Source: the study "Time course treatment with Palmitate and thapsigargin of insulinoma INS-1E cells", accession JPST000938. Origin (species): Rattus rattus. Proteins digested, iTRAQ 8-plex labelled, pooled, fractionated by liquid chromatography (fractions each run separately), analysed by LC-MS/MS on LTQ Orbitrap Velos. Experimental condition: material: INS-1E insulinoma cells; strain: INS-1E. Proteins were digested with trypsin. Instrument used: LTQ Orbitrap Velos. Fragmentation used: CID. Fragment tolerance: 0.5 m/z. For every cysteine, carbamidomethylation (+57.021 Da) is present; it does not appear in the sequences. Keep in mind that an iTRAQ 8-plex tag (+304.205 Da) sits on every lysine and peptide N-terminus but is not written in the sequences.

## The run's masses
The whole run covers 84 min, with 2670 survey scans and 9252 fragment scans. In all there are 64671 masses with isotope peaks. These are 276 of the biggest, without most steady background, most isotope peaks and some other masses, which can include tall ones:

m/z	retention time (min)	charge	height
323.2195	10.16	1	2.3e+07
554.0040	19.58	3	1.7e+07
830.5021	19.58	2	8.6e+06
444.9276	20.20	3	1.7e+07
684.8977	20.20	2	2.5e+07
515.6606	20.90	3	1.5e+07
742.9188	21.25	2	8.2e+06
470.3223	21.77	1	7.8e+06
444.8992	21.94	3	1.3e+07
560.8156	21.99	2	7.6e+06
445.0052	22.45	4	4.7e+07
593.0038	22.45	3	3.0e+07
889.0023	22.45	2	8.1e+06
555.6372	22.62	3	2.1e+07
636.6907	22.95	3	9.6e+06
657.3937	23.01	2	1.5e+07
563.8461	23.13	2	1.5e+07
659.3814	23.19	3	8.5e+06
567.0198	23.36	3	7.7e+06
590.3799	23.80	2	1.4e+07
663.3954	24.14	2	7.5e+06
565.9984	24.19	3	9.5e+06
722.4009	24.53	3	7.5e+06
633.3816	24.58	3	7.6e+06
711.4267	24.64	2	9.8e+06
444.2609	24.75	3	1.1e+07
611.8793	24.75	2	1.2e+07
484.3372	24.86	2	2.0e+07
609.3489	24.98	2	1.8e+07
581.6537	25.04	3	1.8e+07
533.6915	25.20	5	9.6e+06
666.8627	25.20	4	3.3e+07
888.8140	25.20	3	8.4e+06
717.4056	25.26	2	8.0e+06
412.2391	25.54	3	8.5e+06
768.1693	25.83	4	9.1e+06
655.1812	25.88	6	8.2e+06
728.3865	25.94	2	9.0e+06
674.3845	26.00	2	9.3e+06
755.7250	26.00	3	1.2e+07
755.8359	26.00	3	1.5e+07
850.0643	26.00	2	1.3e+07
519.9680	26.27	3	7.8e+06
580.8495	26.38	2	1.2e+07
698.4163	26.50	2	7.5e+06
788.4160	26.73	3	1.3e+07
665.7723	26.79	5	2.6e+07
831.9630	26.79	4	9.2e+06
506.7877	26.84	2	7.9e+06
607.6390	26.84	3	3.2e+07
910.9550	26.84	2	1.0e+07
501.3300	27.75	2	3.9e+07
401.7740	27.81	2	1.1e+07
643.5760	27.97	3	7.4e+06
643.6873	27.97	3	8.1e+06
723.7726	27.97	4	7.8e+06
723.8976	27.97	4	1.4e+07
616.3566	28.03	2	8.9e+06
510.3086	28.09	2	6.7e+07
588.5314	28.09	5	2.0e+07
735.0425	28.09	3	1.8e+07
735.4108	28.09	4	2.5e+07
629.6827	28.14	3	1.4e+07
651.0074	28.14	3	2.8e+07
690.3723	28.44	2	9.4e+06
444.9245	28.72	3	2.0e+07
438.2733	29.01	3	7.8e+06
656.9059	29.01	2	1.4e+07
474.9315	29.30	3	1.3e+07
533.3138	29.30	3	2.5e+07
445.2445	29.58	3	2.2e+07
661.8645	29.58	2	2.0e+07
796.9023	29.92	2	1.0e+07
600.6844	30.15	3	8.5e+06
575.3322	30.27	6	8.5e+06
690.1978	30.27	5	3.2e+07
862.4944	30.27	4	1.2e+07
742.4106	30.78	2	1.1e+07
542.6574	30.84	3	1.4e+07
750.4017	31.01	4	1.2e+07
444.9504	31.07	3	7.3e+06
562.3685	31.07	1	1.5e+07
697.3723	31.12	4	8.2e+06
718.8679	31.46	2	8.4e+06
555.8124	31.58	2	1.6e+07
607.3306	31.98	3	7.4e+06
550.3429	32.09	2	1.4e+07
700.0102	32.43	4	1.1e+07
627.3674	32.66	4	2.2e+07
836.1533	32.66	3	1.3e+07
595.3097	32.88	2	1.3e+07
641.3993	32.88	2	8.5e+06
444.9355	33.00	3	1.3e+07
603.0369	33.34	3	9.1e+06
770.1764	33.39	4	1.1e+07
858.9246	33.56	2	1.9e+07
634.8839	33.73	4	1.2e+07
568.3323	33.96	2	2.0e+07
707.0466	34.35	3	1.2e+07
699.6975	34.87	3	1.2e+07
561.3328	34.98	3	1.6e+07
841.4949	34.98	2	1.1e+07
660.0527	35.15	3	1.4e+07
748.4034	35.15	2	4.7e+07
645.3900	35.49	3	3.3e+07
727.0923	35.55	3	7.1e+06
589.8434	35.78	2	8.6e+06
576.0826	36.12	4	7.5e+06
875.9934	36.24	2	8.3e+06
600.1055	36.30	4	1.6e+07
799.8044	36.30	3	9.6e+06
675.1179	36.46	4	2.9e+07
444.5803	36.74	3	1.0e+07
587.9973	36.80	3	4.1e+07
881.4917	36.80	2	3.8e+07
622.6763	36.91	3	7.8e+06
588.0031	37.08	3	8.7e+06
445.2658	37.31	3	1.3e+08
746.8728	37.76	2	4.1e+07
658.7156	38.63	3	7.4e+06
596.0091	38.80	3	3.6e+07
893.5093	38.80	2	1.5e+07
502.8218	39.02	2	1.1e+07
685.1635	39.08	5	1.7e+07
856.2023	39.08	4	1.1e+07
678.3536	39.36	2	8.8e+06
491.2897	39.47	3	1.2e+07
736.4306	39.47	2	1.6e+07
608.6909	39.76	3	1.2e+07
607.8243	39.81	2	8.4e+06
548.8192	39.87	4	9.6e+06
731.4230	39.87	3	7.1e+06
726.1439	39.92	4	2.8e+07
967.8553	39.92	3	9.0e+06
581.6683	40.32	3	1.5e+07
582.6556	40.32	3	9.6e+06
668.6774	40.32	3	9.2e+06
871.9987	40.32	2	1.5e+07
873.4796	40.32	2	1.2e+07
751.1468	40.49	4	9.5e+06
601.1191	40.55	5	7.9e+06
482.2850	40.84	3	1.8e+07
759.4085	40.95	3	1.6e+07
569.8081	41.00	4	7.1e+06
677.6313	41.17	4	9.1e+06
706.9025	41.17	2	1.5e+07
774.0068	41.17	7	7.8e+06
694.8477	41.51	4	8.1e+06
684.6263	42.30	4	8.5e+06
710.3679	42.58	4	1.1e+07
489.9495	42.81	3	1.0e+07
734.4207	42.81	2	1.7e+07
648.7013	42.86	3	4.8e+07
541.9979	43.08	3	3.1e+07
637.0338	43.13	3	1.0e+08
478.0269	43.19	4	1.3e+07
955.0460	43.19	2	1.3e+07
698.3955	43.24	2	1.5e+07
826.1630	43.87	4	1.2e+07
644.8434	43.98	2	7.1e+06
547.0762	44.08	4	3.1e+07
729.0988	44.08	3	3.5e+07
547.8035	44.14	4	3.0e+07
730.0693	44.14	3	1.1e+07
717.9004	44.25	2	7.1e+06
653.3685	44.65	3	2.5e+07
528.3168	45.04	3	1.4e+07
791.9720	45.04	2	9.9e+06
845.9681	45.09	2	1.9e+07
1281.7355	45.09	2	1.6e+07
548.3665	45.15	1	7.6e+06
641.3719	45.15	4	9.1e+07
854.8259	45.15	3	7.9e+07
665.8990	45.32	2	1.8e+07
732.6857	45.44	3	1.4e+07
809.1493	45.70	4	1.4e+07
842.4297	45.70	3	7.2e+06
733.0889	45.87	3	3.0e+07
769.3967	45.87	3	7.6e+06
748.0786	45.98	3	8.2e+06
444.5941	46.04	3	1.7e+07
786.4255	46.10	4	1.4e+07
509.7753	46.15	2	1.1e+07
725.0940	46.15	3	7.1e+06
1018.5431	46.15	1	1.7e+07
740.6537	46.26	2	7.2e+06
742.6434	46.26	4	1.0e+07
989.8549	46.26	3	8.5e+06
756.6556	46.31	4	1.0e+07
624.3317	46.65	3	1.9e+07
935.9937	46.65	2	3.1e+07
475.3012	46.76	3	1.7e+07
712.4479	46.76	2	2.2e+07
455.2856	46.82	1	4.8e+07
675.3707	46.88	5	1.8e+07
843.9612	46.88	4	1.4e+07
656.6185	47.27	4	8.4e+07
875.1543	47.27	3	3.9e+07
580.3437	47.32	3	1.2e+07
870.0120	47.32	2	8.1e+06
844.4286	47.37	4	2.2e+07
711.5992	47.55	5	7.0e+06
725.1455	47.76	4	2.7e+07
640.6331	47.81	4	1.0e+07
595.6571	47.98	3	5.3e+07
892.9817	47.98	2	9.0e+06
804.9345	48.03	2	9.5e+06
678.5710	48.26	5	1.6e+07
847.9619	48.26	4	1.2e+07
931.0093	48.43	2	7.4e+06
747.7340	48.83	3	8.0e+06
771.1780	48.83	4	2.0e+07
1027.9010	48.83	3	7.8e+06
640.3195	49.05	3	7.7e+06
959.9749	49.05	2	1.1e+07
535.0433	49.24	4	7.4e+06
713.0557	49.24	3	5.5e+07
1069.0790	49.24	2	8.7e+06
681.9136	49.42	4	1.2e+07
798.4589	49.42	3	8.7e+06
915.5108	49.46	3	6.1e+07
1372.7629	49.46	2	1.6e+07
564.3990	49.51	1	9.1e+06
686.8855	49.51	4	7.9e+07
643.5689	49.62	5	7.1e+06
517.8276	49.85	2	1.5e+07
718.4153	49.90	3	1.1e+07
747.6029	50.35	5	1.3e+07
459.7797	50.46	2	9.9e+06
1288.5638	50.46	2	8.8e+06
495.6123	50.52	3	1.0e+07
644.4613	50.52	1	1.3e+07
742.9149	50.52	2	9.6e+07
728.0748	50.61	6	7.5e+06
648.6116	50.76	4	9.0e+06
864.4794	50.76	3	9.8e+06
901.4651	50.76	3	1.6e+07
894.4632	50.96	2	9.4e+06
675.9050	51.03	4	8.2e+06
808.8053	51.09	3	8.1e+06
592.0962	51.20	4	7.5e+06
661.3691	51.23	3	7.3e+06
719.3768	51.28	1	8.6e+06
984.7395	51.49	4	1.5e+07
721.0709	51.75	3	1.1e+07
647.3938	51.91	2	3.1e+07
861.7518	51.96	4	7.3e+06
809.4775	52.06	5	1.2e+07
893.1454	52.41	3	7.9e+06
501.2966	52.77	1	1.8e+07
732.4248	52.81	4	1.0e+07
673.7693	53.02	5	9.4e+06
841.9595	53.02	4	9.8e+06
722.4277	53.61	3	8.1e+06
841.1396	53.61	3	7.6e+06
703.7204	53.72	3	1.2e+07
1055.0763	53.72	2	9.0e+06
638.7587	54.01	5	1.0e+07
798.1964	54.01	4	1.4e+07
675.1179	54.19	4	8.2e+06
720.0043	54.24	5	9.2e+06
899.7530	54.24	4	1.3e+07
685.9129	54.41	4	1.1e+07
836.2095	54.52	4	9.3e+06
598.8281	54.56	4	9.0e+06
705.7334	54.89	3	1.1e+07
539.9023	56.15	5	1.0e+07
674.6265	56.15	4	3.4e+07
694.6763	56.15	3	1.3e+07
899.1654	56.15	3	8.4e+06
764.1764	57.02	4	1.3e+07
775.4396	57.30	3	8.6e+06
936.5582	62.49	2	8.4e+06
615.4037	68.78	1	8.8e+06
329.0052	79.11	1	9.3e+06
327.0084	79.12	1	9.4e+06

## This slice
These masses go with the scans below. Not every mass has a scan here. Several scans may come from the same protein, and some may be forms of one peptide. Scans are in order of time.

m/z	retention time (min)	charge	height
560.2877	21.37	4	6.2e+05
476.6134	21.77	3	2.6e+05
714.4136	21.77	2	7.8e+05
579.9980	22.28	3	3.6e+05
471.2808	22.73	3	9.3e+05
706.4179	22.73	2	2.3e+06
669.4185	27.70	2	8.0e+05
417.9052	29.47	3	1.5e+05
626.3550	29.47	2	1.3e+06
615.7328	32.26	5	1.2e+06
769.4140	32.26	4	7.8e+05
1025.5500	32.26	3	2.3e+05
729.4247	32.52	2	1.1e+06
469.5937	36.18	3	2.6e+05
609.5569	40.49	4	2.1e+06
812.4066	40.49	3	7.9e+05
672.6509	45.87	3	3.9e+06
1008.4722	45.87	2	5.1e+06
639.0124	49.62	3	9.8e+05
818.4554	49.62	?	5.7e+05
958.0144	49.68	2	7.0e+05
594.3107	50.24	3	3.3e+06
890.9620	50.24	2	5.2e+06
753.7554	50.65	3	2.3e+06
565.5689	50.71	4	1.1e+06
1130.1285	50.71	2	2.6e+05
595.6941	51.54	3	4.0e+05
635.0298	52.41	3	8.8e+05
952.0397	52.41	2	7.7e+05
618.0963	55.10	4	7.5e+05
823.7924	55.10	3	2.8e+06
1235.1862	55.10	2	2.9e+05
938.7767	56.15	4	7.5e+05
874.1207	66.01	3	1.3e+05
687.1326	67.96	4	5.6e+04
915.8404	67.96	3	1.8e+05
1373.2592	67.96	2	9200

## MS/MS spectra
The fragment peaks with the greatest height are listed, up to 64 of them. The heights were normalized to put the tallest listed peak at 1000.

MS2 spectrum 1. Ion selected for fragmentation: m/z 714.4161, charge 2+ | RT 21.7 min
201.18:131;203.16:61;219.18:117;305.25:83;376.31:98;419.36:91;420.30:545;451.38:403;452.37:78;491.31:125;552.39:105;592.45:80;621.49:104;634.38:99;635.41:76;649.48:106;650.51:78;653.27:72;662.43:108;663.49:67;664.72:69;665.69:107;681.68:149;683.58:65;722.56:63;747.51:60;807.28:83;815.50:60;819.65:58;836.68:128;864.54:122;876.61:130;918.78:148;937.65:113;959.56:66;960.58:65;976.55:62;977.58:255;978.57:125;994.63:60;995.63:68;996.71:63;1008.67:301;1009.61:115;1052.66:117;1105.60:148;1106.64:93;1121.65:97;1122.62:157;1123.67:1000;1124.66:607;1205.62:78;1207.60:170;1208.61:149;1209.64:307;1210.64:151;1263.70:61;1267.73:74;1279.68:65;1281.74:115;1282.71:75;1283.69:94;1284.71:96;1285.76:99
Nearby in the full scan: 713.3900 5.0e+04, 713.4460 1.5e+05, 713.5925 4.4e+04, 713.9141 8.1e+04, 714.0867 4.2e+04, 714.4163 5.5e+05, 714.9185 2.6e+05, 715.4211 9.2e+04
Candidate: DATNTGIK (almost certain, 99%)
Peak labels: [(420.30, "b_1"), (451.38, "y_1"), (452.37, "y_1 M+1"), (491.31, "b_2"), (592.45, "b_3"), (621.49, "y_3"), (722.56, "y_4"), (819.65, "y_5-17"), (836.68, "y_5"), (864.54, "b_6"), (937.65, "y_6"), (959.56, "b_7-18"), (977.58, "b_7"), (978.57, "b_7 M+1"), (1008.67, "y_7"), (1009.61, "y_7 M+1")]

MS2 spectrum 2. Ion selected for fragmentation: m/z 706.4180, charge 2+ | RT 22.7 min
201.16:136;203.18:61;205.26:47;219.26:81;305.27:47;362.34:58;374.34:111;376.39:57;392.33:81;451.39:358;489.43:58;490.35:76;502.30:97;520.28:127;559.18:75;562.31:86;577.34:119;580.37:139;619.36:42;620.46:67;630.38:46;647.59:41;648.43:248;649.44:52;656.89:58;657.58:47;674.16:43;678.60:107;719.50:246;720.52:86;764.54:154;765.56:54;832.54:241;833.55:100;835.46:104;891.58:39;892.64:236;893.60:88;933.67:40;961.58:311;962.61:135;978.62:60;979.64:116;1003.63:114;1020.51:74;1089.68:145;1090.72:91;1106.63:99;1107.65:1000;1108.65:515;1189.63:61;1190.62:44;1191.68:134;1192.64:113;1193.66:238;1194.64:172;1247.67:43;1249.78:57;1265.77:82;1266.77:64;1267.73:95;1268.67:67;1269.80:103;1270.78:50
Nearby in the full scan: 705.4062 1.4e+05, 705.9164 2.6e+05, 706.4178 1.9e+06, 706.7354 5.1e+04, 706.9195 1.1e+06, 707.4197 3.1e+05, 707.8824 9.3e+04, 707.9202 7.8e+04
Candidate: SQGAALEK (almost certain, 99%)
Peak labels: [(392.33, "b_1"), (451.39, "y_1"), (502.30, "b_2-18"), (520.28, "b_2"), (562.31, "y_2-18"), (577.34, "b_3"), (580.37, "y_2"), (620.46, "a_4"), (630.38, "b_4-18"), (648.43, "b_4"), (649.44, "b_4 M+1"), (719.50, "b_5"), (720.52, "b_5 M+1"), (764.54, "y_4"), (765.56, "y_4 M+1"), (832.54, "b_6"), (833.55, "b_6 M+1"), (835.46, "y_5"), (892.64, "y_6"), (893.60, "y_6 M+1"), (933.67, "a_7"), (961.58, "b_7"), (962.61, "b_7 M+1"), (1003.63, "y_7-17"), (1020.51, "y_7")]

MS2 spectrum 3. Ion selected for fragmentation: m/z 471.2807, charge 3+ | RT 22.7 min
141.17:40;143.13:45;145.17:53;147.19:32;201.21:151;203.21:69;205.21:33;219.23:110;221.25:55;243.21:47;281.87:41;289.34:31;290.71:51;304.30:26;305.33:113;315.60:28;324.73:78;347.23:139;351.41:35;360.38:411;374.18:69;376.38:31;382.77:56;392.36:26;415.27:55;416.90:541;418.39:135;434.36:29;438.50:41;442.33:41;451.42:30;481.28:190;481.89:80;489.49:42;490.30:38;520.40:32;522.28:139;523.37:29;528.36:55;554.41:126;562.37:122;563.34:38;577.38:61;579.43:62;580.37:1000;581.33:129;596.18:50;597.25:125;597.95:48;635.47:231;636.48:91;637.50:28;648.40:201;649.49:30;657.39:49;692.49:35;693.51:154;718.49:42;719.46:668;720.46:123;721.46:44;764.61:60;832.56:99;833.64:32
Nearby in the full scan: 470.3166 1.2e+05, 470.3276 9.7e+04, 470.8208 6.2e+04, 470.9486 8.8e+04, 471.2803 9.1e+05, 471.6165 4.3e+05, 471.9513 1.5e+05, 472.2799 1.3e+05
Same neutral mass as scan 2, in a different charge state and at about the same time. Recurring here: that scan's b_2, b_3, b_4, b_5, b_6, y_1, y_2 and y_4.
Candidate: SQGAALEK (almost certain, 99%)
Peak labels: [(324.73, "b_4^2+"), (347.23, "y_3^2+"), (360.38, "b_5^2+"), (382.77, "y_4^2+"), (392.36, "b_1"), (416.90, "b_6^2+"), (418.39, "y_5^2+"), (434.36, "y_1-17"), (451.42, "y_1"), (481.28, "b_7^2+"), (520.40, "b_2"), (562.37, "y_2-18"), (577.38, "b_3"), (580.37, "y_2"), (581.33, "y_2 M+1"), (648.40, "b_4"), (649.49, "b_4 M+1"), (693.51, "y_3"), (719.46, "b_5"), (720.46, "b_5 M+1"), (764.61, "y_4"), (832.56, "b_6"), (833.64, "b_6 M+1")]

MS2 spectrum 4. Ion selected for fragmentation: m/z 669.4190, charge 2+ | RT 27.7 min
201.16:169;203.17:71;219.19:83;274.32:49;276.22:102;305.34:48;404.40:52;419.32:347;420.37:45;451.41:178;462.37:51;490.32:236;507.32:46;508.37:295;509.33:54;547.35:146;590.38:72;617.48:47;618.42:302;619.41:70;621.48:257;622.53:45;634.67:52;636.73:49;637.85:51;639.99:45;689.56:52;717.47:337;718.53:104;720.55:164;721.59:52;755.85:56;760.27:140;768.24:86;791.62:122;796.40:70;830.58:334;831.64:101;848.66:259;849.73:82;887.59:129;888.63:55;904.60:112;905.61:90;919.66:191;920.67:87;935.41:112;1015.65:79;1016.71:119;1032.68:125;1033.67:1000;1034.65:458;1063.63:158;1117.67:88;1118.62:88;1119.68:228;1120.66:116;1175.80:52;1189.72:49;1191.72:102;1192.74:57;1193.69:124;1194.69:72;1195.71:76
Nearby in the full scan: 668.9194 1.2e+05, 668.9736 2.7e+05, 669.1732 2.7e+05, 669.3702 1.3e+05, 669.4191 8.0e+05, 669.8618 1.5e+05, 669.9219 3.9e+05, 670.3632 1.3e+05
Candidate: NAGAVIGK (almost certain, 99%)
Peak labels: [(419.32, "b_1"), (420.37, "b_1 M+1"), (451.41, "y_1"), (462.37, "a_2"), (490.32, "b_2"), (508.37, "y_2"), (509.33, "y_2 M+1"), (547.35, "b_3"), (590.38, "a_4"), (618.42, "b_4"), (619.41, "b_4 M+1"), (621.48, "y_3"), (622.53, "y_3 M+1"), (689.56, "a_5"), (717.47, "b_5"), (718.53, "b_5 M+1"), (720.55, "y_4"), (721.59, "y_4 M+1"), (791.62, "y_5"), (830.58, "b_6"), (831.64, "b_6 M+1"), (848.66, "y_6"), (849.73, "y_6 M+1"), (887.59, "b_7"), (888.63, "b_7 M+1"), (919.66, "y_7"), (920.67, "y_7 M+1")]

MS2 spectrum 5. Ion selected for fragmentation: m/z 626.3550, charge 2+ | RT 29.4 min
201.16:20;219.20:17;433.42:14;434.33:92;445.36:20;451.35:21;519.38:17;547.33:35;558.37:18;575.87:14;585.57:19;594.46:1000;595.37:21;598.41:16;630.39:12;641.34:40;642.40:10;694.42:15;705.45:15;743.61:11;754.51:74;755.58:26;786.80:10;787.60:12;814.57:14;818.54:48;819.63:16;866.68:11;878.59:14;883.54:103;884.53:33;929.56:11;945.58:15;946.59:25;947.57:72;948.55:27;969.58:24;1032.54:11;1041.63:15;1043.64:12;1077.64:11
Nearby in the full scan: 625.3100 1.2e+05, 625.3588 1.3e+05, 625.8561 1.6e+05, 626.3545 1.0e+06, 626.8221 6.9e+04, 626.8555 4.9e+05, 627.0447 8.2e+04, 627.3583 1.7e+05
Candidate: EIM(+15.99)IAAQR (highly likely, 90%)
Peak labels: [(434.33, "b_1"), (445.36, "y_4"), (547.33, "b_2"), (818.54, "y_7"), (819.63, "y_7 M+1"), (878.59, "b_5"), (1077.64, "b_7")]

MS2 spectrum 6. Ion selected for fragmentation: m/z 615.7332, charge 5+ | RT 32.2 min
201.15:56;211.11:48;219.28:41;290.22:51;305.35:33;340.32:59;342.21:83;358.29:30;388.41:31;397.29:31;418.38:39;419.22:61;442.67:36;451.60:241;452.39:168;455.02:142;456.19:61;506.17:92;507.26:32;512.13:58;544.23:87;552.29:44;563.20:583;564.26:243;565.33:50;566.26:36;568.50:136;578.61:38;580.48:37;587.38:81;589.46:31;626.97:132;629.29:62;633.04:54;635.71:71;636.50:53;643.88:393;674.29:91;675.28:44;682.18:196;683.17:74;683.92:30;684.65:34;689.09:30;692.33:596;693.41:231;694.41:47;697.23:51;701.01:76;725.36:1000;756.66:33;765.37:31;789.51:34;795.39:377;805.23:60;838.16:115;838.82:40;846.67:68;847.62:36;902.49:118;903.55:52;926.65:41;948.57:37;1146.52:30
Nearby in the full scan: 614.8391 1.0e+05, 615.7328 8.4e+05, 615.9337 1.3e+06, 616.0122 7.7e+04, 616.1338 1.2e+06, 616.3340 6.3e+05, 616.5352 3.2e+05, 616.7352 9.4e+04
Candidate: QIRHESGASIKIDEPLEGSEDR (almost certain, 99%)
Peak labels: [(290.22, "y_2"), (419.22, "y_3"), (451.60, "y_8^2+"), (506.17, "y_4"), (507.26, "y_4 M+1"), (563.20, "y_5"), (564.26, "y_5 M+1"), (626.97, "b_9-18^2+"), (643.88, "b_12^3+"), (674.29, "y_6-18 or y_16^3+"), (682.18, "b_13^3+"), (692.33, "y_6"), (693.41, "y_6 M+1"), (725.36, "b_14^3+"), (795.39, "b_16^3+"), (805.23, "y_7"), (846.67, "y_12^2+"), (902.49, "y_8"), (903.55, "y_8 M+1"), (1146.52, "y_10")]

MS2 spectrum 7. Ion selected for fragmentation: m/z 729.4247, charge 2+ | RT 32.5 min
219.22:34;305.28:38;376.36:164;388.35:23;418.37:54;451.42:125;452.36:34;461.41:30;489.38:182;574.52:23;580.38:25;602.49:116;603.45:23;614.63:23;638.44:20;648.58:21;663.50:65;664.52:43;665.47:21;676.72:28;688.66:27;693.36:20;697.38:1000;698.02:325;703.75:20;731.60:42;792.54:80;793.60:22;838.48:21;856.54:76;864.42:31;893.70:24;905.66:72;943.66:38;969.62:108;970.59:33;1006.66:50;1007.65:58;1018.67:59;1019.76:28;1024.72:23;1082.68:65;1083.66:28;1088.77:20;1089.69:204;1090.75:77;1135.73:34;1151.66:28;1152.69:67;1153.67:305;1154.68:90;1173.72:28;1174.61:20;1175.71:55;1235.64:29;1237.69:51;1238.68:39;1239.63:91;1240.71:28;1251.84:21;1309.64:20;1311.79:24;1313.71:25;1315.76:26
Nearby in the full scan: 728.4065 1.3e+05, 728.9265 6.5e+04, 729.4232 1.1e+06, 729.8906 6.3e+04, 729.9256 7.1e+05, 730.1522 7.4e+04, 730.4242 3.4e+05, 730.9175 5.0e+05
Candidate: ALIEM(+15.99)EK (almost certain, 99%)
Peak labels: [(376.36, "b_1"), (451.42, "y_1"), (452.36, "y_1 M+1"), (461.41, "a_2"), (489.38, "b_2"), (574.52, "a_3"), (580.38, "y_2"), (602.49, "b_3"), (603.45, "b_3 M+1"), (731.60, "b_4"), (838.48, "y_4-18"), (856.54, "y_4"), (969.62, "y_5"), (970.59, "y_5 M+1"), (1007.65, "b_6"), (1082.68, "y_6"), (1083.66, "y_6 M+1")]

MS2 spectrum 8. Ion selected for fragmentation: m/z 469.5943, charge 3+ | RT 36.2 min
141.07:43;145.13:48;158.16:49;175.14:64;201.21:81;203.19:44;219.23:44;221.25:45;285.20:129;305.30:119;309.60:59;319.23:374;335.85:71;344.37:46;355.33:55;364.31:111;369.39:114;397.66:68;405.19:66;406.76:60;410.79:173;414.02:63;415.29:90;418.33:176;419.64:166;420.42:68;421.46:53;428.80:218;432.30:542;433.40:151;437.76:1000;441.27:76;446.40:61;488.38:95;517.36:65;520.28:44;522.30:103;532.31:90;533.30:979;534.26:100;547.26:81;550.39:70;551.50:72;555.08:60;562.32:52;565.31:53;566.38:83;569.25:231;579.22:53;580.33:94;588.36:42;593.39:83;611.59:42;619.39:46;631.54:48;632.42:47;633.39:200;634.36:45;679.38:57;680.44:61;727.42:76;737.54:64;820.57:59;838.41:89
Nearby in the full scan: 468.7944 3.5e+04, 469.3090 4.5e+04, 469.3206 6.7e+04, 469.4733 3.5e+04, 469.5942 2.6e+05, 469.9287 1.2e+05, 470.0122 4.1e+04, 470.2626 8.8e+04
Candidate: IDFGTHISGR (almost certain, 99%)
Peak labels: [(175.14, "y_1"), (285.20, "y_5^2+"), (319.23, "y_3"), (335.85, "y_6^2+"), (364.31, "y_7^2+"), (369.39, "b_4^2+"), (410.79, "b_5-18^2+"), (415.29, "y_4-17"), (418.33, "b_1"), (419.64, "b_5^2+"), (428.80, "y_8-18^2+"), (432.30, "y_4"), (433.40, "y_4 M+1"), (437.76, "y_8^2+"), (488.38, "b_6^2+"), (533.30, "b_2"), (534.26, "b_2 M+1"), (569.25, "y_5"), (588.36, "b_8^2+"), (680.44, "b_3"), (727.42, "y_7"), (737.54, "b_4"), (838.41, "b_5")]

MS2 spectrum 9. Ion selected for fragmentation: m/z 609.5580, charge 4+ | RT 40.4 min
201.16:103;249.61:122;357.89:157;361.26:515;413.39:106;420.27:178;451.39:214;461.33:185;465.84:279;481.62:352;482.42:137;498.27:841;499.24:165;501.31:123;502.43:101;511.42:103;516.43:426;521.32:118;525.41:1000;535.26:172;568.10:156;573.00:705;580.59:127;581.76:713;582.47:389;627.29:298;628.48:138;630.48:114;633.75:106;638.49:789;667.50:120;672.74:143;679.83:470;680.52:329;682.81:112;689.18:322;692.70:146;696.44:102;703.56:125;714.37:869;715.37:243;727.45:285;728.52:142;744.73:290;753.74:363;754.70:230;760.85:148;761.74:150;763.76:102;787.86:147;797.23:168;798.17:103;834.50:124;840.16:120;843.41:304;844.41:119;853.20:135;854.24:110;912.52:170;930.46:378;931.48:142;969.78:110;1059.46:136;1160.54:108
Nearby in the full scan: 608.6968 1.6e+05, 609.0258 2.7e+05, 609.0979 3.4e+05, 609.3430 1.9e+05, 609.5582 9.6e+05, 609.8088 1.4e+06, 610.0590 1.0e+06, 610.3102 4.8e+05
Candidate: RPEFQSLLTESESEHGER (almost certain, 99%)
Peak labels: [(357.89, "y_6^2+"), (361.26, "y_3"), (461.33, "b_1"), (465.84, "y_8^2+"), (498.27, "y_4"), (499.24, "y_4 M+1"), (525.41, "b_6^2+"), (581.76, "b_7^2+"), (627.29, "y_5"), (628.48, "y_5 M+1"), (638.49, "b_8^2+"), (689.18, "b_9^2+"), (692.70, "b_15^3+"), (714.37, "y_6"), (715.37, "y_6 M+1"), (753.74, "b_10^2+"), (797.23, "b_11^2+"), (834.50, "b_4"), (843.41, "y_7"), (844.41, "y_7 M+1"), (930.46, "y_8"), (931.48, "y_8 M+1"), (969.78, "b_14^2+"), (1059.46, "y_9"), (1160.54, "y_10")]

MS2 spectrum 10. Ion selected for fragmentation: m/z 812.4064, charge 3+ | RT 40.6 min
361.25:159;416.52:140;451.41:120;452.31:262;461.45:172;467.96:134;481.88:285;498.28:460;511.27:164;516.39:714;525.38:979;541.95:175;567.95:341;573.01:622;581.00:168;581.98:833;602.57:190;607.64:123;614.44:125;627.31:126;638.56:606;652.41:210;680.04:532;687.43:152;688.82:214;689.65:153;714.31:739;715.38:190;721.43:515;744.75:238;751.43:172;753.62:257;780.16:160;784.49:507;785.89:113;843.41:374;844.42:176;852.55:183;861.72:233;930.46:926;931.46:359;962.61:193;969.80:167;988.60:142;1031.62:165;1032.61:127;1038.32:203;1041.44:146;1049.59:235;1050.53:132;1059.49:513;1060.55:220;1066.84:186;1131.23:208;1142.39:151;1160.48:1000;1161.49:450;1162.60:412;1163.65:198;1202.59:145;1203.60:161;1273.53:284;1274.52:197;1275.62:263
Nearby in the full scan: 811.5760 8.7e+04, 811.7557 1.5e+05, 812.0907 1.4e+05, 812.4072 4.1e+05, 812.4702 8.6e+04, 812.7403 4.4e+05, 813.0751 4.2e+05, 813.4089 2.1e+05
The same neutral mass as scan 9, in a different charge state and at about the same time. Recurring here: scan 9's y_3, y_4, y_5, y_6, y_7, y_8, y_9 and y_10.
Candidate: RPEFQSLLTESESEHGER (almost certain, 99%)
Peak labels: [(361.25, "y_3"), (461.45, "b_1"), (481.88, "b_5^2+"), (498.28, "y_4"), (525.38, "b_6^2+"), (581.00, "y_10^2+"), (581.98, "b_7^2+"), (627.31, "y_5"), (638.56, "b_8^2+"), (680.04, "b_9-18^2+"), (687.43, "b_3"), (688.82, "b_9^2+"), (714.31, "y_6"), (715.38, "y_6 M+1"), (753.62, "b_10^2+"), (843.41, "y_7"), (844.42, "y_7 M+1"), (852.55, "b_12-18^2+"), (861.72, "b_12^2+"), (930.46, "y_8"), (931.46, "y_8 M+1"), (962.61, "b_5"), (969.80, "b_14^2+"), (1031.62, "b_6-18"), (1032.61, "b_6-18 M+1"), (1038.32, "b_15^2+"), (1041.44, "y_9-18"), (1049.59, "b_6"), (1050.53, "b_6 M+1"), (1059.49, "y_9"), (1060.55, "y_9 M+1"), (1066.84, "b_16^2+"), (1131.23, "b_17^2+"), (1160.48, "y_10"), (1161.49, "y_10 M+1"), (1273.53, "y_11"), (1274.52, "y_11 M+1"), (1275.62, "b_8")]

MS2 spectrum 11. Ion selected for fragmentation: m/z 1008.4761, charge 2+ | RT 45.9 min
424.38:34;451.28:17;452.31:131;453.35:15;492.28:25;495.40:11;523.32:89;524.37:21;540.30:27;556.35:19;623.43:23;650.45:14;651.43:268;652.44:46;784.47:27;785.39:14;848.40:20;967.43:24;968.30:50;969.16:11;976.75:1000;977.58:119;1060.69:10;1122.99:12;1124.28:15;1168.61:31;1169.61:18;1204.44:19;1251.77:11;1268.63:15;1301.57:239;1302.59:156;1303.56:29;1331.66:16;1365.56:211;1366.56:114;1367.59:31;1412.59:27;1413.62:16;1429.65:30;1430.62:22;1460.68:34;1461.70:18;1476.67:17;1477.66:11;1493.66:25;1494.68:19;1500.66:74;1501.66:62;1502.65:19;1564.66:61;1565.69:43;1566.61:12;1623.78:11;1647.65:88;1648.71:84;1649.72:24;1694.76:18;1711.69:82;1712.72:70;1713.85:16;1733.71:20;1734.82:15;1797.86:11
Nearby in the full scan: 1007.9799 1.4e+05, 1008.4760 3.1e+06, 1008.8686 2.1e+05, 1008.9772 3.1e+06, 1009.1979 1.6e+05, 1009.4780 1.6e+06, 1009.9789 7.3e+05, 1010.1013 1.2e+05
Candidate: FAQPGSFEYEYAM(+15.99)R (almost certain, 99%)
Peak labels: [(424.38, "a_1"), (452.31, "b_1"), (453.35, "b_1 M+1"), (523.32, "b_2"), (524.37, "b_2 M+1"), (623.43, "a_3"), (651.43, "b_3"), (652.44, "b_3 M+1"), (848.40, "y_6"), (1168.61, "b_8"), (1169.61, "b_8 M+1"), (1331.66, "b_9"), (1365.56, "y_11"), (1366.56, "y_11 M+1"), (1460.68, "b_10"), (1461.70, "b_10 M+1"), (1493.66, "y_12"), (1494.68, "y_12 M+1"), (1564.66, "y_13"), (1565.69, "y_13 M+1"), (1623.78, "b_11"), (1694.76, "b_12")]

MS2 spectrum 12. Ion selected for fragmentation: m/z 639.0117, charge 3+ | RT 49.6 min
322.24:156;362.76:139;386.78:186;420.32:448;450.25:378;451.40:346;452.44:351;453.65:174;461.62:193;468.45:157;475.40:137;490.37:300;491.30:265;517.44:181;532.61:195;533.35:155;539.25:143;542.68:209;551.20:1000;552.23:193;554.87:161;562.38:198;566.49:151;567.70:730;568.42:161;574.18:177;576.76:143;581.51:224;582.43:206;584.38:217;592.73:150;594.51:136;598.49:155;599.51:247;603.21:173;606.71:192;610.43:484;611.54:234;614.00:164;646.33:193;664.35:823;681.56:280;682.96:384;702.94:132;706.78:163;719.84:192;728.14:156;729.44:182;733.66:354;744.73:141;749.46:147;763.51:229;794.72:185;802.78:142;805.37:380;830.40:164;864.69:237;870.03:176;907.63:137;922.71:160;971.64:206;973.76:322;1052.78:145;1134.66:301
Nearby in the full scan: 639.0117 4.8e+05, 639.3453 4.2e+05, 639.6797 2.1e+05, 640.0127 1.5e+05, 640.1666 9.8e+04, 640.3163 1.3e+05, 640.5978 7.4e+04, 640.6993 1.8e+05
Candidate: YNVLGAETVLTQM(+15.99)R (almost certain, 99%)
Peak labels: [(322.24, "y_2"), (450.25, "y_3"), (468.45, "b_1"), (551.20, "y_4"), (552.23, "y_4 M+1"), (664.35, "y_5"), (681.56, "b_3"), (682.96, "b_10^2+"), (733.66, "b_11^2+"), (763.51, "y_6"), (794.72, "b_4"), (864.69, "y_7"), (922.71, "b_6")]

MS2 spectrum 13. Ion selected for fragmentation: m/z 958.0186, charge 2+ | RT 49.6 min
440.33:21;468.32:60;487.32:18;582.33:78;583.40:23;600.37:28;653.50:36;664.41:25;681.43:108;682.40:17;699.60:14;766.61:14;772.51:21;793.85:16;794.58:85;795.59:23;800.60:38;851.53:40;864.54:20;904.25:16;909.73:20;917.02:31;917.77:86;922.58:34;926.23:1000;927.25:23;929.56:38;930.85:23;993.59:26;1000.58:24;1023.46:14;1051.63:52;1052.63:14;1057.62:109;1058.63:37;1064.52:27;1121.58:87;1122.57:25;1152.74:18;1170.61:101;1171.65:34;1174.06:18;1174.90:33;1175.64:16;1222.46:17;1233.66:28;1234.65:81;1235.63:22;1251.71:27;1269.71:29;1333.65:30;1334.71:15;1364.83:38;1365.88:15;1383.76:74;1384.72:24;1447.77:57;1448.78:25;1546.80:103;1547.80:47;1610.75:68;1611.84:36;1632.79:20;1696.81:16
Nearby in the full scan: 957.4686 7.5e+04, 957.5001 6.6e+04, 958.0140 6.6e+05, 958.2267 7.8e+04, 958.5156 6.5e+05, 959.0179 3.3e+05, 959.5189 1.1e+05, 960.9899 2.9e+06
The same neutral mass as scan 12, in a different charge state and at about the same time. The peaks in common include scan 12's b_1, b_3, b_4, b_6 and y_7.
Candidate: YNVLGAETVLTQM(+15.99)R (almost certain, 99%)
Peak labels: [(440.33, "a_1"), (468.32, "b_1"), (582.33, "b_2"), (583.40, "b_2 M+1"), (653.50, "a_3"), (681.43, "b_3"), (682.40, "b_3 M+1"), (794.58, "b_4"), (795.59, "b_4 M+1"), (851.53, "b_5"), (864.54, "y_7"), (922.58, "b_6"), (993.59, "y_8"), (1051.63, "b_7"), (1052.63, "b_7 M+1"), (1064.52, "y_9"), (1121.58, "y_10"), (1122.57, "y_10 M+1"), (1152.74, "b_8"), (1233.66, "b_9-18"), (1234.65, "y_11"), (1235.63, "y_11 M+1"), (1251.71, "b_9"), (1333.65, "y_12"), (1334.71, "y_12 M+1"), (1364.83, "b_10"), (1365.88, "b_10 M+1")]

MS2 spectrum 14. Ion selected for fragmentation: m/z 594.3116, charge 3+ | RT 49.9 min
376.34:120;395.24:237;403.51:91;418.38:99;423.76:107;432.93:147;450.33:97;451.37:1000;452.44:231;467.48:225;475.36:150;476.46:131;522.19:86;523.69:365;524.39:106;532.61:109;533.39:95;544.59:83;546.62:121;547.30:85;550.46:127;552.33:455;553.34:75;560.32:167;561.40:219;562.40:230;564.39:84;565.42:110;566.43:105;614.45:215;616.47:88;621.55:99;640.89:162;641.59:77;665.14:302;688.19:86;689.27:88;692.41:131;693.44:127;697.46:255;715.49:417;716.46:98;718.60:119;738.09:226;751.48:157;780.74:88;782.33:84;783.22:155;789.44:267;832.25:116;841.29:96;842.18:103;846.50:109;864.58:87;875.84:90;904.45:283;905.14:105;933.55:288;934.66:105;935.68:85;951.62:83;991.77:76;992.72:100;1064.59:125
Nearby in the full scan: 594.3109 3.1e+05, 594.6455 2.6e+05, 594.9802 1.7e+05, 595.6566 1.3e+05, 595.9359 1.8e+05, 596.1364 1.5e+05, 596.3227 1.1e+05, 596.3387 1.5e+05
Candidate: FQLLEGPPESM(+15.99)GR (highly likely, 90%)
Peak labels: [(395.24, "y_7^2+"), (423.76, "y_8^2+"), (552.33, "a_2"), (562.40, "b_2-18"), (665.14, "y_12^2+"), (692.41, "y_6"), (789.44, "y_7"), (846.50, "y_8"), (992.72, "b_6")]

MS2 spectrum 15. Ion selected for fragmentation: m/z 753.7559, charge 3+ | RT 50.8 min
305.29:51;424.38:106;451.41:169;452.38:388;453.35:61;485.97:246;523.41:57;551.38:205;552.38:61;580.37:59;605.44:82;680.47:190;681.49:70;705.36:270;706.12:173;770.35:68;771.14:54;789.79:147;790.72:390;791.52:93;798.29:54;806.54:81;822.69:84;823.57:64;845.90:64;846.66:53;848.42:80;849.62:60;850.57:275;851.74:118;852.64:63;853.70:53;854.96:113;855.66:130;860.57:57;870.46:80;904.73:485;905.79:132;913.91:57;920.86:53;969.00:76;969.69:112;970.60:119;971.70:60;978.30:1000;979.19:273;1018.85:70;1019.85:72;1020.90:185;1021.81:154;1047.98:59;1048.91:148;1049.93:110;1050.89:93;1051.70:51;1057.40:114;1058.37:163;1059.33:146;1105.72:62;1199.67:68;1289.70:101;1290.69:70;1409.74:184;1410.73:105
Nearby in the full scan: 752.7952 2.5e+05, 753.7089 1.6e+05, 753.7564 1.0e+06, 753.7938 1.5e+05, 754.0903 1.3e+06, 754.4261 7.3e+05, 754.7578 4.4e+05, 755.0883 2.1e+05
Candidate: FVEGLPINDFSREK (almost certain, 99%)
Peak labels: [(424.38, "a_1"), (451.41, "y_1"), (452.38, "b_1"), (453.35, "b_1 M+1"), (485.97, "y_5^2+"), (523.41, "a_2"), (551.38, "b_2"), (552.38, "b_2 M+1"), (580.37, "y_2"), (680.47, "b_3"), (681.49, "b_3 M+1"), (705.36, "y_9^2+"), (790.72, "y_11^2+"), (806.54, "y_4-17"), (850.57, "b_5"), (851.74, "b_5 M+1"), (854.96, "y_12^2+"), (904.73, "y_13^2+"), (970.60, "y_5"), (971.70, "y_5 M+1"), (1199.67, "y_7"), (1289.70, "b_9"), (1290.69, "b_9 M+1"), (1409.74, "y_9"), (1410.73, "y_9 M+1")]

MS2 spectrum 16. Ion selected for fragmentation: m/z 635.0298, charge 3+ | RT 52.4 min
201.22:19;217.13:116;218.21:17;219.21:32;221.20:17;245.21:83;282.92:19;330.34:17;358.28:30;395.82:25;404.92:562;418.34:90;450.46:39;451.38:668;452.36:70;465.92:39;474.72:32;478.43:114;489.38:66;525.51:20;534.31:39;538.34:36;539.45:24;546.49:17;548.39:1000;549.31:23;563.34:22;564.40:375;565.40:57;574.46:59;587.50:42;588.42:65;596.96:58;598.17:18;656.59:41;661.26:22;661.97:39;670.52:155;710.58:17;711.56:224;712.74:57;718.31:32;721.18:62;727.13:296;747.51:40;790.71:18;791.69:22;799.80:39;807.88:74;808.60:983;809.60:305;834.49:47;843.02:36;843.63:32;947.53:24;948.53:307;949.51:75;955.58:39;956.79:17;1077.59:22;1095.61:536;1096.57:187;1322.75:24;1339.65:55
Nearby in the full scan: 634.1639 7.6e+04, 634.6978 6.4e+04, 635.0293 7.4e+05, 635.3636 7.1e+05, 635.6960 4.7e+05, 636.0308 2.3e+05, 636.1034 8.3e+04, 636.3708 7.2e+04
Candidate: IAEESNFPFIK (almost certain, 99%)
Peak labels: [(245.21, "b_2^2+"), (404.92, "y_4^2+"), (418.34, "b_1"), (451.38, "y_1"), (452.36, "y_1 M+1"), (465.92, "b_6-18^2+"), (474.72, "b_6^2+"), (478.43, "y_5^2+"), (489.38, "b_2"), (548.39, "b_7^2+"), (564.40, "y_2"), (565.40, "y_2 M+1"), (596.96, "b_8^2+"), (670.52, "b_9^2+"), (711.56, "y_3"), (712.74, "y_3 M+1"), (727.13, "b_10^2+"), (747.51, "b_4"), (808.60, "y_4"), (809.60, "y_4 M+1"), (834.49, "b_5"), (948.53, "b_6"), (949.51, "b_6 M+1"), (955.58, "y_5"), (1077.59, "b_7-18"), (1095.61, "b_7"), (1096.57, "b_7 M+1"), (1339.65, "b_9")]

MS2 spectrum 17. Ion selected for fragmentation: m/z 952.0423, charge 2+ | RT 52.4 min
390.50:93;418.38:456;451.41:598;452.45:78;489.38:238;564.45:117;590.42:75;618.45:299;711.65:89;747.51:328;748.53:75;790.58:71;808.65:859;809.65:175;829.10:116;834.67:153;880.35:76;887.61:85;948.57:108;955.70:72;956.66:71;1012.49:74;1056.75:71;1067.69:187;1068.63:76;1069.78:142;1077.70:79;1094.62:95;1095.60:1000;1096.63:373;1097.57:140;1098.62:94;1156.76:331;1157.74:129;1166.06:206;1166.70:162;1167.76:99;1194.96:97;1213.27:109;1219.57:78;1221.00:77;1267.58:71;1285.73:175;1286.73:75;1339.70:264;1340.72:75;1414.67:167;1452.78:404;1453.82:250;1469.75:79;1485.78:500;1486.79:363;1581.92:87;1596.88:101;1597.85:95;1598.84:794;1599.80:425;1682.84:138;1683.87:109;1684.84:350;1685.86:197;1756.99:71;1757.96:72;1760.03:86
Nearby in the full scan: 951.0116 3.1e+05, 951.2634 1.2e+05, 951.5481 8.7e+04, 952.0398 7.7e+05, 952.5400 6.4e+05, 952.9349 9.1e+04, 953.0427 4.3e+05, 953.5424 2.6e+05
The same neutral mass as scan 16, at another charge and at about the same time. Shared peaks include scan 16's b_6, b_7, b_9, y_1, y_2, y_3, y_4 and y_5.
Candidate: IAEESNFPFIK (almost certain, 99%)
Peak labels: [(390.50, "a_1"), (418.38, "b_1"), (451.41, "y_1"), (452.45, "y_1 M+1"), (489.38, "b_2"), (564.45, "y_2"), (590.42, "a_3"), (618.45, "b_3"), (711.65, "y_3"), (747.51, "b_4"), (748.53, "b_4 M+1"), (790.58, "y_4-18"), (808.65, "y_4"), (809.65, "y_4 M+1"), (948.57, "b_6"), (955.70, "y_5"), (1069.78, "y_6"), (1077.70, "b_7-18"), (1095.60, "b_7"), (1096.63, "b_7 M+1"), (1156.76, "y_7"), (1157.74, "y_7 M+1"), (1285.73, "y_8"), (1286.73, "y_8 M+1"), (1339.70, "b_9"), (1340.72, "b_9 M+1"), (1414.67, "y_9"), (1452.78, "b_10"), (1453.82, "b_10 M+1"), (1485.78, "y_10"), (1486.79, "y_10 M+1")]

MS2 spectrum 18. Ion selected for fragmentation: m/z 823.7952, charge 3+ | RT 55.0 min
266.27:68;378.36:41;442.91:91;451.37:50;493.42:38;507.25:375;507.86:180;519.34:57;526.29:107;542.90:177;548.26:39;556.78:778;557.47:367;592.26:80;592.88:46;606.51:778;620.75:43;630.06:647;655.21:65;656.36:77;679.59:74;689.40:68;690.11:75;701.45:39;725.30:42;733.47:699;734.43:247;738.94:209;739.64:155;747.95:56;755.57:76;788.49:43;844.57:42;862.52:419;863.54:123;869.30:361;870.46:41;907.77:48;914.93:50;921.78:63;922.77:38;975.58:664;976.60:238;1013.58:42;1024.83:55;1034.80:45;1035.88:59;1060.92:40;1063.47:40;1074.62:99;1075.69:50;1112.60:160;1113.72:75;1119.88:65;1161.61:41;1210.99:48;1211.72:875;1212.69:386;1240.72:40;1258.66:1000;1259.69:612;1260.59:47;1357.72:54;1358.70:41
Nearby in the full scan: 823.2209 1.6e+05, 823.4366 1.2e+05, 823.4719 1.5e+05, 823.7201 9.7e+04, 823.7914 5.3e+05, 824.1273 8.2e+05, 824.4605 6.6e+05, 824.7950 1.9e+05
Candidate: TLHVEEVVPSVIEPSFGLGR (almost certain, 99%)
Peak labels: [(442.91, "b_5^2+"), (507.25, "b_6^2+"), (519.34, "b_2"), (556.78, "b_7^2+"), (606.51, "b_8^2+"), (630.06, "y_12^2+"), (656.36, "b_3"), (679.59, "y_13^2+"), (733.47, "y_7"), (734.43, "y_7 M+1"), (738.94, "b_11-18^2+"), (747.95, "b_11^2+"), (755.57, "b_4"), (862.52, "y_8"), (863.54, "y_8 M+1"), (869.30, "b_13^2+"), (975.58, "y_9"), (976.60, "y_9 M+1"), (1013.58, "b_6"), (1034.80, "b_16^2+"), (1074.62, "y_10"), (1075.69, "y_10 M+1"), (1112.60, "b_7"), (1113.72, "b_7 M+1"), (1119.88, "b_18^2+"), (1161.61, "y_11"), (1211.72, "b_8"), (1212.69, "b_8 M+1"), (1240.72, "y_12-18"), (1258.66, "y_12"), (1259.69, "y_12 M+1"), (1357.72, "y_13"), (1358.70, "y_13 M+1")]

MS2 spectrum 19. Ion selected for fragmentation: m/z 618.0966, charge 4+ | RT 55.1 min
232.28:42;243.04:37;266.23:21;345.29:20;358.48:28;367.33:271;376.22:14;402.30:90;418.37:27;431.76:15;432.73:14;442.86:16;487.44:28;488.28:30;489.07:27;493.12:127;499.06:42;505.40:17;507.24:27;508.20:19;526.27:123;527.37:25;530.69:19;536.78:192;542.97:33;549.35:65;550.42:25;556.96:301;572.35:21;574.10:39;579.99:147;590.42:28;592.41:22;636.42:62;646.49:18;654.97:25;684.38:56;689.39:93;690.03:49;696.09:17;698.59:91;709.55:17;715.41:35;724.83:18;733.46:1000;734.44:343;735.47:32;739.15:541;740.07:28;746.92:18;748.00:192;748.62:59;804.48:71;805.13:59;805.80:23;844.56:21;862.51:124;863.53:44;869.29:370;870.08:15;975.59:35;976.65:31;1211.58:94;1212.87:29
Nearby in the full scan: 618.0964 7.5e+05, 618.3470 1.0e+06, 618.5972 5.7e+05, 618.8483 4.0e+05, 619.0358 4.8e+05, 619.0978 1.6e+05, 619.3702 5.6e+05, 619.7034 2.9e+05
Same neutral mass as scan 18, at another charge and at about the same time. Recurring here: that scan's b_7^2+, b_8, b_11^2+, b_13^2+, y_7, y_8 and y_9.
Candidate: TLHVEEVVPSVIEPSFGLGR (almost certain, 99%)
Peak labels: [(232.28, "y_2"), (345.29, "y_3"), (367.33, "y_7^2+"), (402.30, "y_4"), (488.28, "y_9^2+"), (549.35, "y_5"), (550.42, "y_5 M+1"), (556.96, "b_7^2+"), (572.35, "y_11-18^2+"), (636.42, "y_6"), (654.97, "b_9^2+"), (698.59, "b_10^2+"), (715.41, "y_7-18"), (733.46, "y_7"), (734.44, "y_7 M+1"), (739.15, "b_11-18^2+"), (748.00, "b_11^2+"), (804.48, "b_12^2+"), (844.56, "y_8-18"), (862.51, "y_8"), (863.53, "y_8 M+1"), (869.29, "b_13^2+"), (975.59, "y_9"), (1211.58, "b_8")]

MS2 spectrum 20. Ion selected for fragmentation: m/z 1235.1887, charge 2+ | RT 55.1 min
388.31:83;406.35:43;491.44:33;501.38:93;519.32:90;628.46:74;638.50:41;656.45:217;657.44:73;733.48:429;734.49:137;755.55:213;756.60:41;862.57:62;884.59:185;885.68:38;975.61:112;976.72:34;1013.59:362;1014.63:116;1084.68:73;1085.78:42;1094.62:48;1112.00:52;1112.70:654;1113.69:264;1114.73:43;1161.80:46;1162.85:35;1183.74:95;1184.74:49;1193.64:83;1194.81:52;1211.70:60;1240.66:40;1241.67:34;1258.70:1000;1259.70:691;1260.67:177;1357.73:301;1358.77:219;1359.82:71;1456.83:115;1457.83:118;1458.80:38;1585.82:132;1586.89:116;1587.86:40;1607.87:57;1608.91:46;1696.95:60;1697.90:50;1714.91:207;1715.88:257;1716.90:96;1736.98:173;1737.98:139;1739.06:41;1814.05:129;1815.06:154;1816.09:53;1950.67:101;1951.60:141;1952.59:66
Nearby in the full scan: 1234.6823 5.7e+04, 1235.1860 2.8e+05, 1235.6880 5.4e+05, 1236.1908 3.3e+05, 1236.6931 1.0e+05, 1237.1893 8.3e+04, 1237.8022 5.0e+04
Same neutral mass as scan 18, at another charge and at about the same time. Recurring here: scan 18's b_7, b_8, y_7, y_8, y_9, y_11, y_12 and y_13.
Candidate: TLHVEEVVPSVIEPSFGLGR (almost certain, 99%)
Peak labels: [(406.35, "b_1"), (491.44, "a_2"), (501.38, "b_2-18"), (519.32, "b_2"), (628.46, "a_3"), (638.50, "b_3-18"), (656.45, "b_3"), (657.44, "b_3 M+1"), (733.48, "y_7"), (734.49, "y_7 M+1"), (755.55, "b_4"), (756.60, "b_4 M+1"), (862.57, "y_8"), (884.59, "b_5"), (885.68, "b_5 M+1"), (975.61, "y_9"), (976.72, "y_9 M+1"), (1013.59, "b_6"), (1014.63, "b_6 M+1"), (1084.68, "a_7"), (1094.62, "b_7-18"), (1112.70, "b_7"), (1113.69, "b_7 M+1"), (1161.80, "y_11"), (1162.85, "y_11 M+1"), (1183.74, "a_8"), (1193.64, "b_8-18"), (1194.81, "b_8-18 M+1"), (1211.70, "b_8"), (1240.66, "y_12-18"), (1258.70, "y_12"), (1259.70, "y_12 M+1"), (1357.73, "y_13"), (1358.77, "y_13 M+1"), (1456.83, "y_14"), (1457.83, "y_14 M+1"), (1585.82, "y_15"), (1586.89, "y_15 M+1"), (1607.87, "b_12"), (1608.91, "b_12 M+1"), (1696.95, "y_16-18"), (1714.91, "y_16"), (1715.88, "y_16 M+1"), (1736.98, "b_13"), (1737.98, "b_13 M+1"), (1814.05, "y_17"), (1815.06, "y_17 M+1")]

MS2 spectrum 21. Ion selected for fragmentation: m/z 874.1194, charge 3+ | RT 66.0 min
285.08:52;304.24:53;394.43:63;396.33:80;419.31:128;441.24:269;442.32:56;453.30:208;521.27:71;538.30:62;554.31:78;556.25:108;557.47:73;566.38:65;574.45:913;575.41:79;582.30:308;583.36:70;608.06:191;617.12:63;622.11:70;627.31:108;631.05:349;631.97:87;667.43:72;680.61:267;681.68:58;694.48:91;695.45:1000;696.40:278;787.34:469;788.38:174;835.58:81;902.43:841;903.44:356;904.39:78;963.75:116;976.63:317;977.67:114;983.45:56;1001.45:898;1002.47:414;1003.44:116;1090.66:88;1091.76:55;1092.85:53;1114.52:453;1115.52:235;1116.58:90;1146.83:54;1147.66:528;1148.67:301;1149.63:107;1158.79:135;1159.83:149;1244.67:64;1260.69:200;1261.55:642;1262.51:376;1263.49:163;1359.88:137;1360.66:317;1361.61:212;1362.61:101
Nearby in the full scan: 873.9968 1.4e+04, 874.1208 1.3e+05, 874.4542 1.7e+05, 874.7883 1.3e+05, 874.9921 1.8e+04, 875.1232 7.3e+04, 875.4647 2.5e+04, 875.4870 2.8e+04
Candidate: NYLPAINGIVFLVDCADHER (almost certain, 99%)
Peak labels: [(304.24, "y_2"), (394.43, "y_6^2+"), (419.31, "b_1"), (441.24, "y_3"), (442.32, "y_3 M+1"), (538.30, "y_4-18"), (554.31, "a_2"), (556.25, "y_4"), (574.45, "b_8^2+"), (582.30, "b_2"), (583.36, "b_2 M+1"), (627.31, "y_5"), (631.05, "b_9^2+ or y_10^2+"), (667.43, "a_3"), (680.61, "b_10^2+ or y_18^3+"), (695.45, "b_3"), (696.40, "b_3 M+1"), (787.34, "y_6"), (788.38, "y_6 M+1"), (835.58, "a_5"), (902.43, "y_7"), (903.44, "y_7 M+1"), (963.75, "y_17^2+"), (976.63, "b_6"), (977.67, "b_6 M+1"), (983.45, "y_8-18"), (1001.45, "y_8"), (1002.47, "y_8 M+1"), (1090.66, "b_7"), (1091.76, "b_7 M+1"), (1114.52, "y_9"), (1115.52, "y_9 M+1"), (1147.66, "b_8"), (1148.67, "b_8 M+1"), (1260.69, "b_9"), (1261.55, "y_10"), (1262.51, "y_10 M+1"), (1359.88, "b_10"), (1360.66, "y_11"), (1361.61, "y_11 M+1")]

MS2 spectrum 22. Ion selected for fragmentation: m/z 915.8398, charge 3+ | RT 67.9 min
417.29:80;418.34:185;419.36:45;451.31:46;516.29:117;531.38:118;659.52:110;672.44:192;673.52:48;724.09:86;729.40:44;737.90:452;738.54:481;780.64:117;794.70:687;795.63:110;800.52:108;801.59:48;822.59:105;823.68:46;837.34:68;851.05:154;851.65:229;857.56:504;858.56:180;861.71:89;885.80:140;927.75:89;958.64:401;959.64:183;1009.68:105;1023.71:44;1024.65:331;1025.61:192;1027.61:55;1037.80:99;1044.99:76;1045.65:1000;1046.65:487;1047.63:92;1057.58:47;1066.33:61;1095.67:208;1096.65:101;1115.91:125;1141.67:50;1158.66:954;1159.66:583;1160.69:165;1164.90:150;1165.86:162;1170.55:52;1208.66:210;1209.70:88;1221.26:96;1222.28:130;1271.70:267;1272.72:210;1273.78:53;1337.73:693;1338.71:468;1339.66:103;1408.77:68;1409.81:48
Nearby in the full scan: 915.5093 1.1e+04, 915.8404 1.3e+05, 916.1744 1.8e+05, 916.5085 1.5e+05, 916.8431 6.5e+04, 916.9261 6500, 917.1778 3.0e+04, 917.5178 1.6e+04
Candidate: LLQYSDALEHLLSTGQGVVLER (almost certain, 99%)
Peak labels: [(417.29, "y_3"), (418.34, "b_1"), (419.36, "b_1 M+1"), (516.29, "y_4"), (531.38, "b_2"), (659.52, "b_3"), (672.44, "y_6"), (673.52, "y_6 M+1"), (737.90, "b_10^2+"), (794.70, "b_11^2+"), (800.52, "y_7"), (801.59, "y_7 M+1"), (822.59, "b_4"), (823.68, "b_4 M+1"), (851.05, "b_12^2+"), (857.56, "y_8"), (858.56, "y_8 M+1"), (861.71, "y_16^2+"), (958.64, "y_9"), (959.64, "y_9 M+1"), (1024.65, "b_6"), (1025.61, "b_6 M+1"), (1027.61, "y_10-18"), (1037.80, "b_16^2+"), (1045.65, "y_10"), (1046.65, "y_10 M+1"), (1066.33, "b_17^2+"), (1095.67, "b_7"), (1096.65, "b_7 M+1"), (1115.91, "b_18^2+"), (1141.67, "y_11-17"), (1158.66, "y_11"), (1159.66, "y_11 M+1"), (1164.90, "y_21^2+"), (1208.66, "b_8"), (1209.70, "b_8 M+1"), (1271.70, "y_12"), (1272.72, "y_12 M+1"), (1337.73, "b_9"), (1338.71, "b_9 M+1"), (1408.77, "y_13"), (1409.81, "y_13 M+1")]

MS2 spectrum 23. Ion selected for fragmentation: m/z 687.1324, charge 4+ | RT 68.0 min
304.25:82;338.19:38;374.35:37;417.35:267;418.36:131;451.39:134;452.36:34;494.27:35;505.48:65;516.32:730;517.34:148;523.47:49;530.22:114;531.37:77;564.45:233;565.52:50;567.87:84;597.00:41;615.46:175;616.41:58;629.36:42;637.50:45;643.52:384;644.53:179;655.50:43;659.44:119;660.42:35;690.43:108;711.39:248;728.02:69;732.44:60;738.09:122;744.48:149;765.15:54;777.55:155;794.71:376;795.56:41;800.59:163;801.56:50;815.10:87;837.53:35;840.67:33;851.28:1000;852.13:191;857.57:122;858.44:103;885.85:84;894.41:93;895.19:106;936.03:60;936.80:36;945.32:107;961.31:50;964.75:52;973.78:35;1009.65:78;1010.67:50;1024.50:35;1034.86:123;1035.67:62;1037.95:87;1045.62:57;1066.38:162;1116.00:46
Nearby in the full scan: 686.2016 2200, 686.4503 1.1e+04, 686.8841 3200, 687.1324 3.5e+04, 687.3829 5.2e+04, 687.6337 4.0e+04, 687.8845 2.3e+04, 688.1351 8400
The same neutral mass as scan 22, at another charge and at about the same time. Shared peaks include that scan's b_12^2+, b_16^2+, b_17^2+, y_3, y_4, y_7, y_8 and y_10.
Candidate: LLQYSDALEHLLSTGQGVVLER (almost certain, 99%)
Peak labels: [(304.25, "y_2"), (417.35, "y_3"), (516.32, "y_4"), (517.34, "y_4 M+1"), (523.47, "y_10^2+"), (615.46, "y_5"), (616.41, "y_5 M+1"), (655.50, "y_6-17"), (659.44, "b_3"), (660.42, "b_3 M+1"), (738.09, "b_10^2+"), (794.71, "b_11^2+"), (800.59, "y_7"), (801.56, "y_7 M+1"), (851.28, "b_12^2+"), (857.57, "y_8"), (945.32, "b_14^2+"), (973.78, "b_15^2+"), (1024.50, "b_6"), (1037.95, "b_16^2+"), (1045.62, "y_10"), (1066.38, "b_17^2+")]

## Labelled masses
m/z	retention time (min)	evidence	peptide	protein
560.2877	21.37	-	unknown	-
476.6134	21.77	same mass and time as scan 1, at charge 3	DATNTGIK	Metap2
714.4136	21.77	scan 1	DATNTGIK	Metap2
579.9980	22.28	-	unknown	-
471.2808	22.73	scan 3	SQGAALEK	Mdh1
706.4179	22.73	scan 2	SQGAALEK	Mdh1
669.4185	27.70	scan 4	NAGAVIGK	Hnrnpk
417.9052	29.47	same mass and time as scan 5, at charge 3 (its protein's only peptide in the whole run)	EIM(+15.99)IAAQR	Cox5b (rests on one peptide)
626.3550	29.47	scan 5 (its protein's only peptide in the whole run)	EIM(+15.99)IAAQR	Cox5b (rests on one peptide)
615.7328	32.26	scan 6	QIRHESGASIKIDEPLEGSEDR	Hnrnpk
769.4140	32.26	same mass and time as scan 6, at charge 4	QIRHESGASIKIDEPLEGSEDR	Hnrnpk
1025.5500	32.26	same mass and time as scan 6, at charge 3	QIRHESGASIKIDEPLEGSEDR	Hnrnpk
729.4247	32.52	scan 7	ALIEM(+15.99)EK	Nono
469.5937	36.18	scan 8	IDFGTHISGR	Metap2
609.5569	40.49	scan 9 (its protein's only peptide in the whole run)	RPEFQSLLTESESEHGER	Epm2aip1 (rests on one peptide)
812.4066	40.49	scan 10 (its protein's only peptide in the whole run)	RPEFQSLLTESESEHGER	Epm2aip1 (rests on one peptide)
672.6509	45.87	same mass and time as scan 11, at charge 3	FAQPGSFEYEYAM(+15.99)R	Nono
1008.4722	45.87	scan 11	FAQPGSFEYEYAM(+15.99)R	Nono
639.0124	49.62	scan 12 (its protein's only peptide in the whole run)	YNVLGAETVLTQM(+15.99)R	Hnrnpul2 (rests on one peptide)
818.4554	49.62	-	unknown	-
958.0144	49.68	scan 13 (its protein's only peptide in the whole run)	YNVLGAETVLTQM(+15.99)R	Hnrnpul2 (rests on one peptide)
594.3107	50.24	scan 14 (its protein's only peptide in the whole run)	FQLLEGPPESM(+15.99)GR	Gdi1 (rests on one peptide)
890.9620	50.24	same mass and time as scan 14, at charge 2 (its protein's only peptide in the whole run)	FQLLEGPPESM(+15.99)GR	Gdi1 (rests on one peptide)
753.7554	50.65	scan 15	FVEGLPINDFSREK	Mdh1
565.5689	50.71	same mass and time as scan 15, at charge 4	FVEGLPINDFSREK	Mdh1
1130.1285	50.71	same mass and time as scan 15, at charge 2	FVEGLPINDFSREK	Mdh1
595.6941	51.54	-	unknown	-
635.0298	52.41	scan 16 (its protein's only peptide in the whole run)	IAEESNFPFIK	Nsf (rests on one peptide)
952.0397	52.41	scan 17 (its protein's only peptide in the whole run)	IAEESNFPFIK	Nsf (rests on one peptide)
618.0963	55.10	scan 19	TLHVEEVVPSVIEPSFGLGR	Gars1
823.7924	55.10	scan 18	TLHVEEVVPSVIEPSFGLGR	Gars1
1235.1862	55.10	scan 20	TLHVEEVVPSVIEPSFGLGR	Gars1
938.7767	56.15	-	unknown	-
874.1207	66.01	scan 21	NYLPAINGIVFLVDCADHER	Sar1b
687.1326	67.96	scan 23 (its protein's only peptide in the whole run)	LLQYSDALEHLLSTGQGVVLER	Ndufa10 (rests on one peptide)
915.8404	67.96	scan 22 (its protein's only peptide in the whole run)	LLQYSDALEHLLSTGQGVVLER	Ndufa10 (rests on one peptide)
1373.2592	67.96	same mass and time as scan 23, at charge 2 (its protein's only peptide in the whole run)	LLQYSDALEHLLSTGQGVVLER	Ndufa10 (rests on one peptide)

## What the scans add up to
- Scans 1 and 8: 2 peptides of Methionine aminopeptidase 2 (Metap2, P38062, Rattus norvegicus). These scans cover residues 250-259 and 282-289 of its 478 residues.
- Scans 2, 3 and 15: 2 peptides of Malate dehydrogenase, cytoplasmic (Mdh1, O88989, Rattus norvegicus). These scans cover residues 111-118 and 299-312 of its 334 residues.
- Scans 4 and 6: 2 peptides of Heterogeneous nuclear ribonucleoprotein K (Hnrnpk, P61980, Rattus norvegicus). These scans cover residues 53-60 and 412-433 of its 463 residues.
- Scans 7 and 11: 2 peptides of Non-POU domain-containing octamer-binding protein (Nono, Q5FVM4, Rattus norvegicus). These scans cover residues 262-275 and 278-284 of its 476 residues.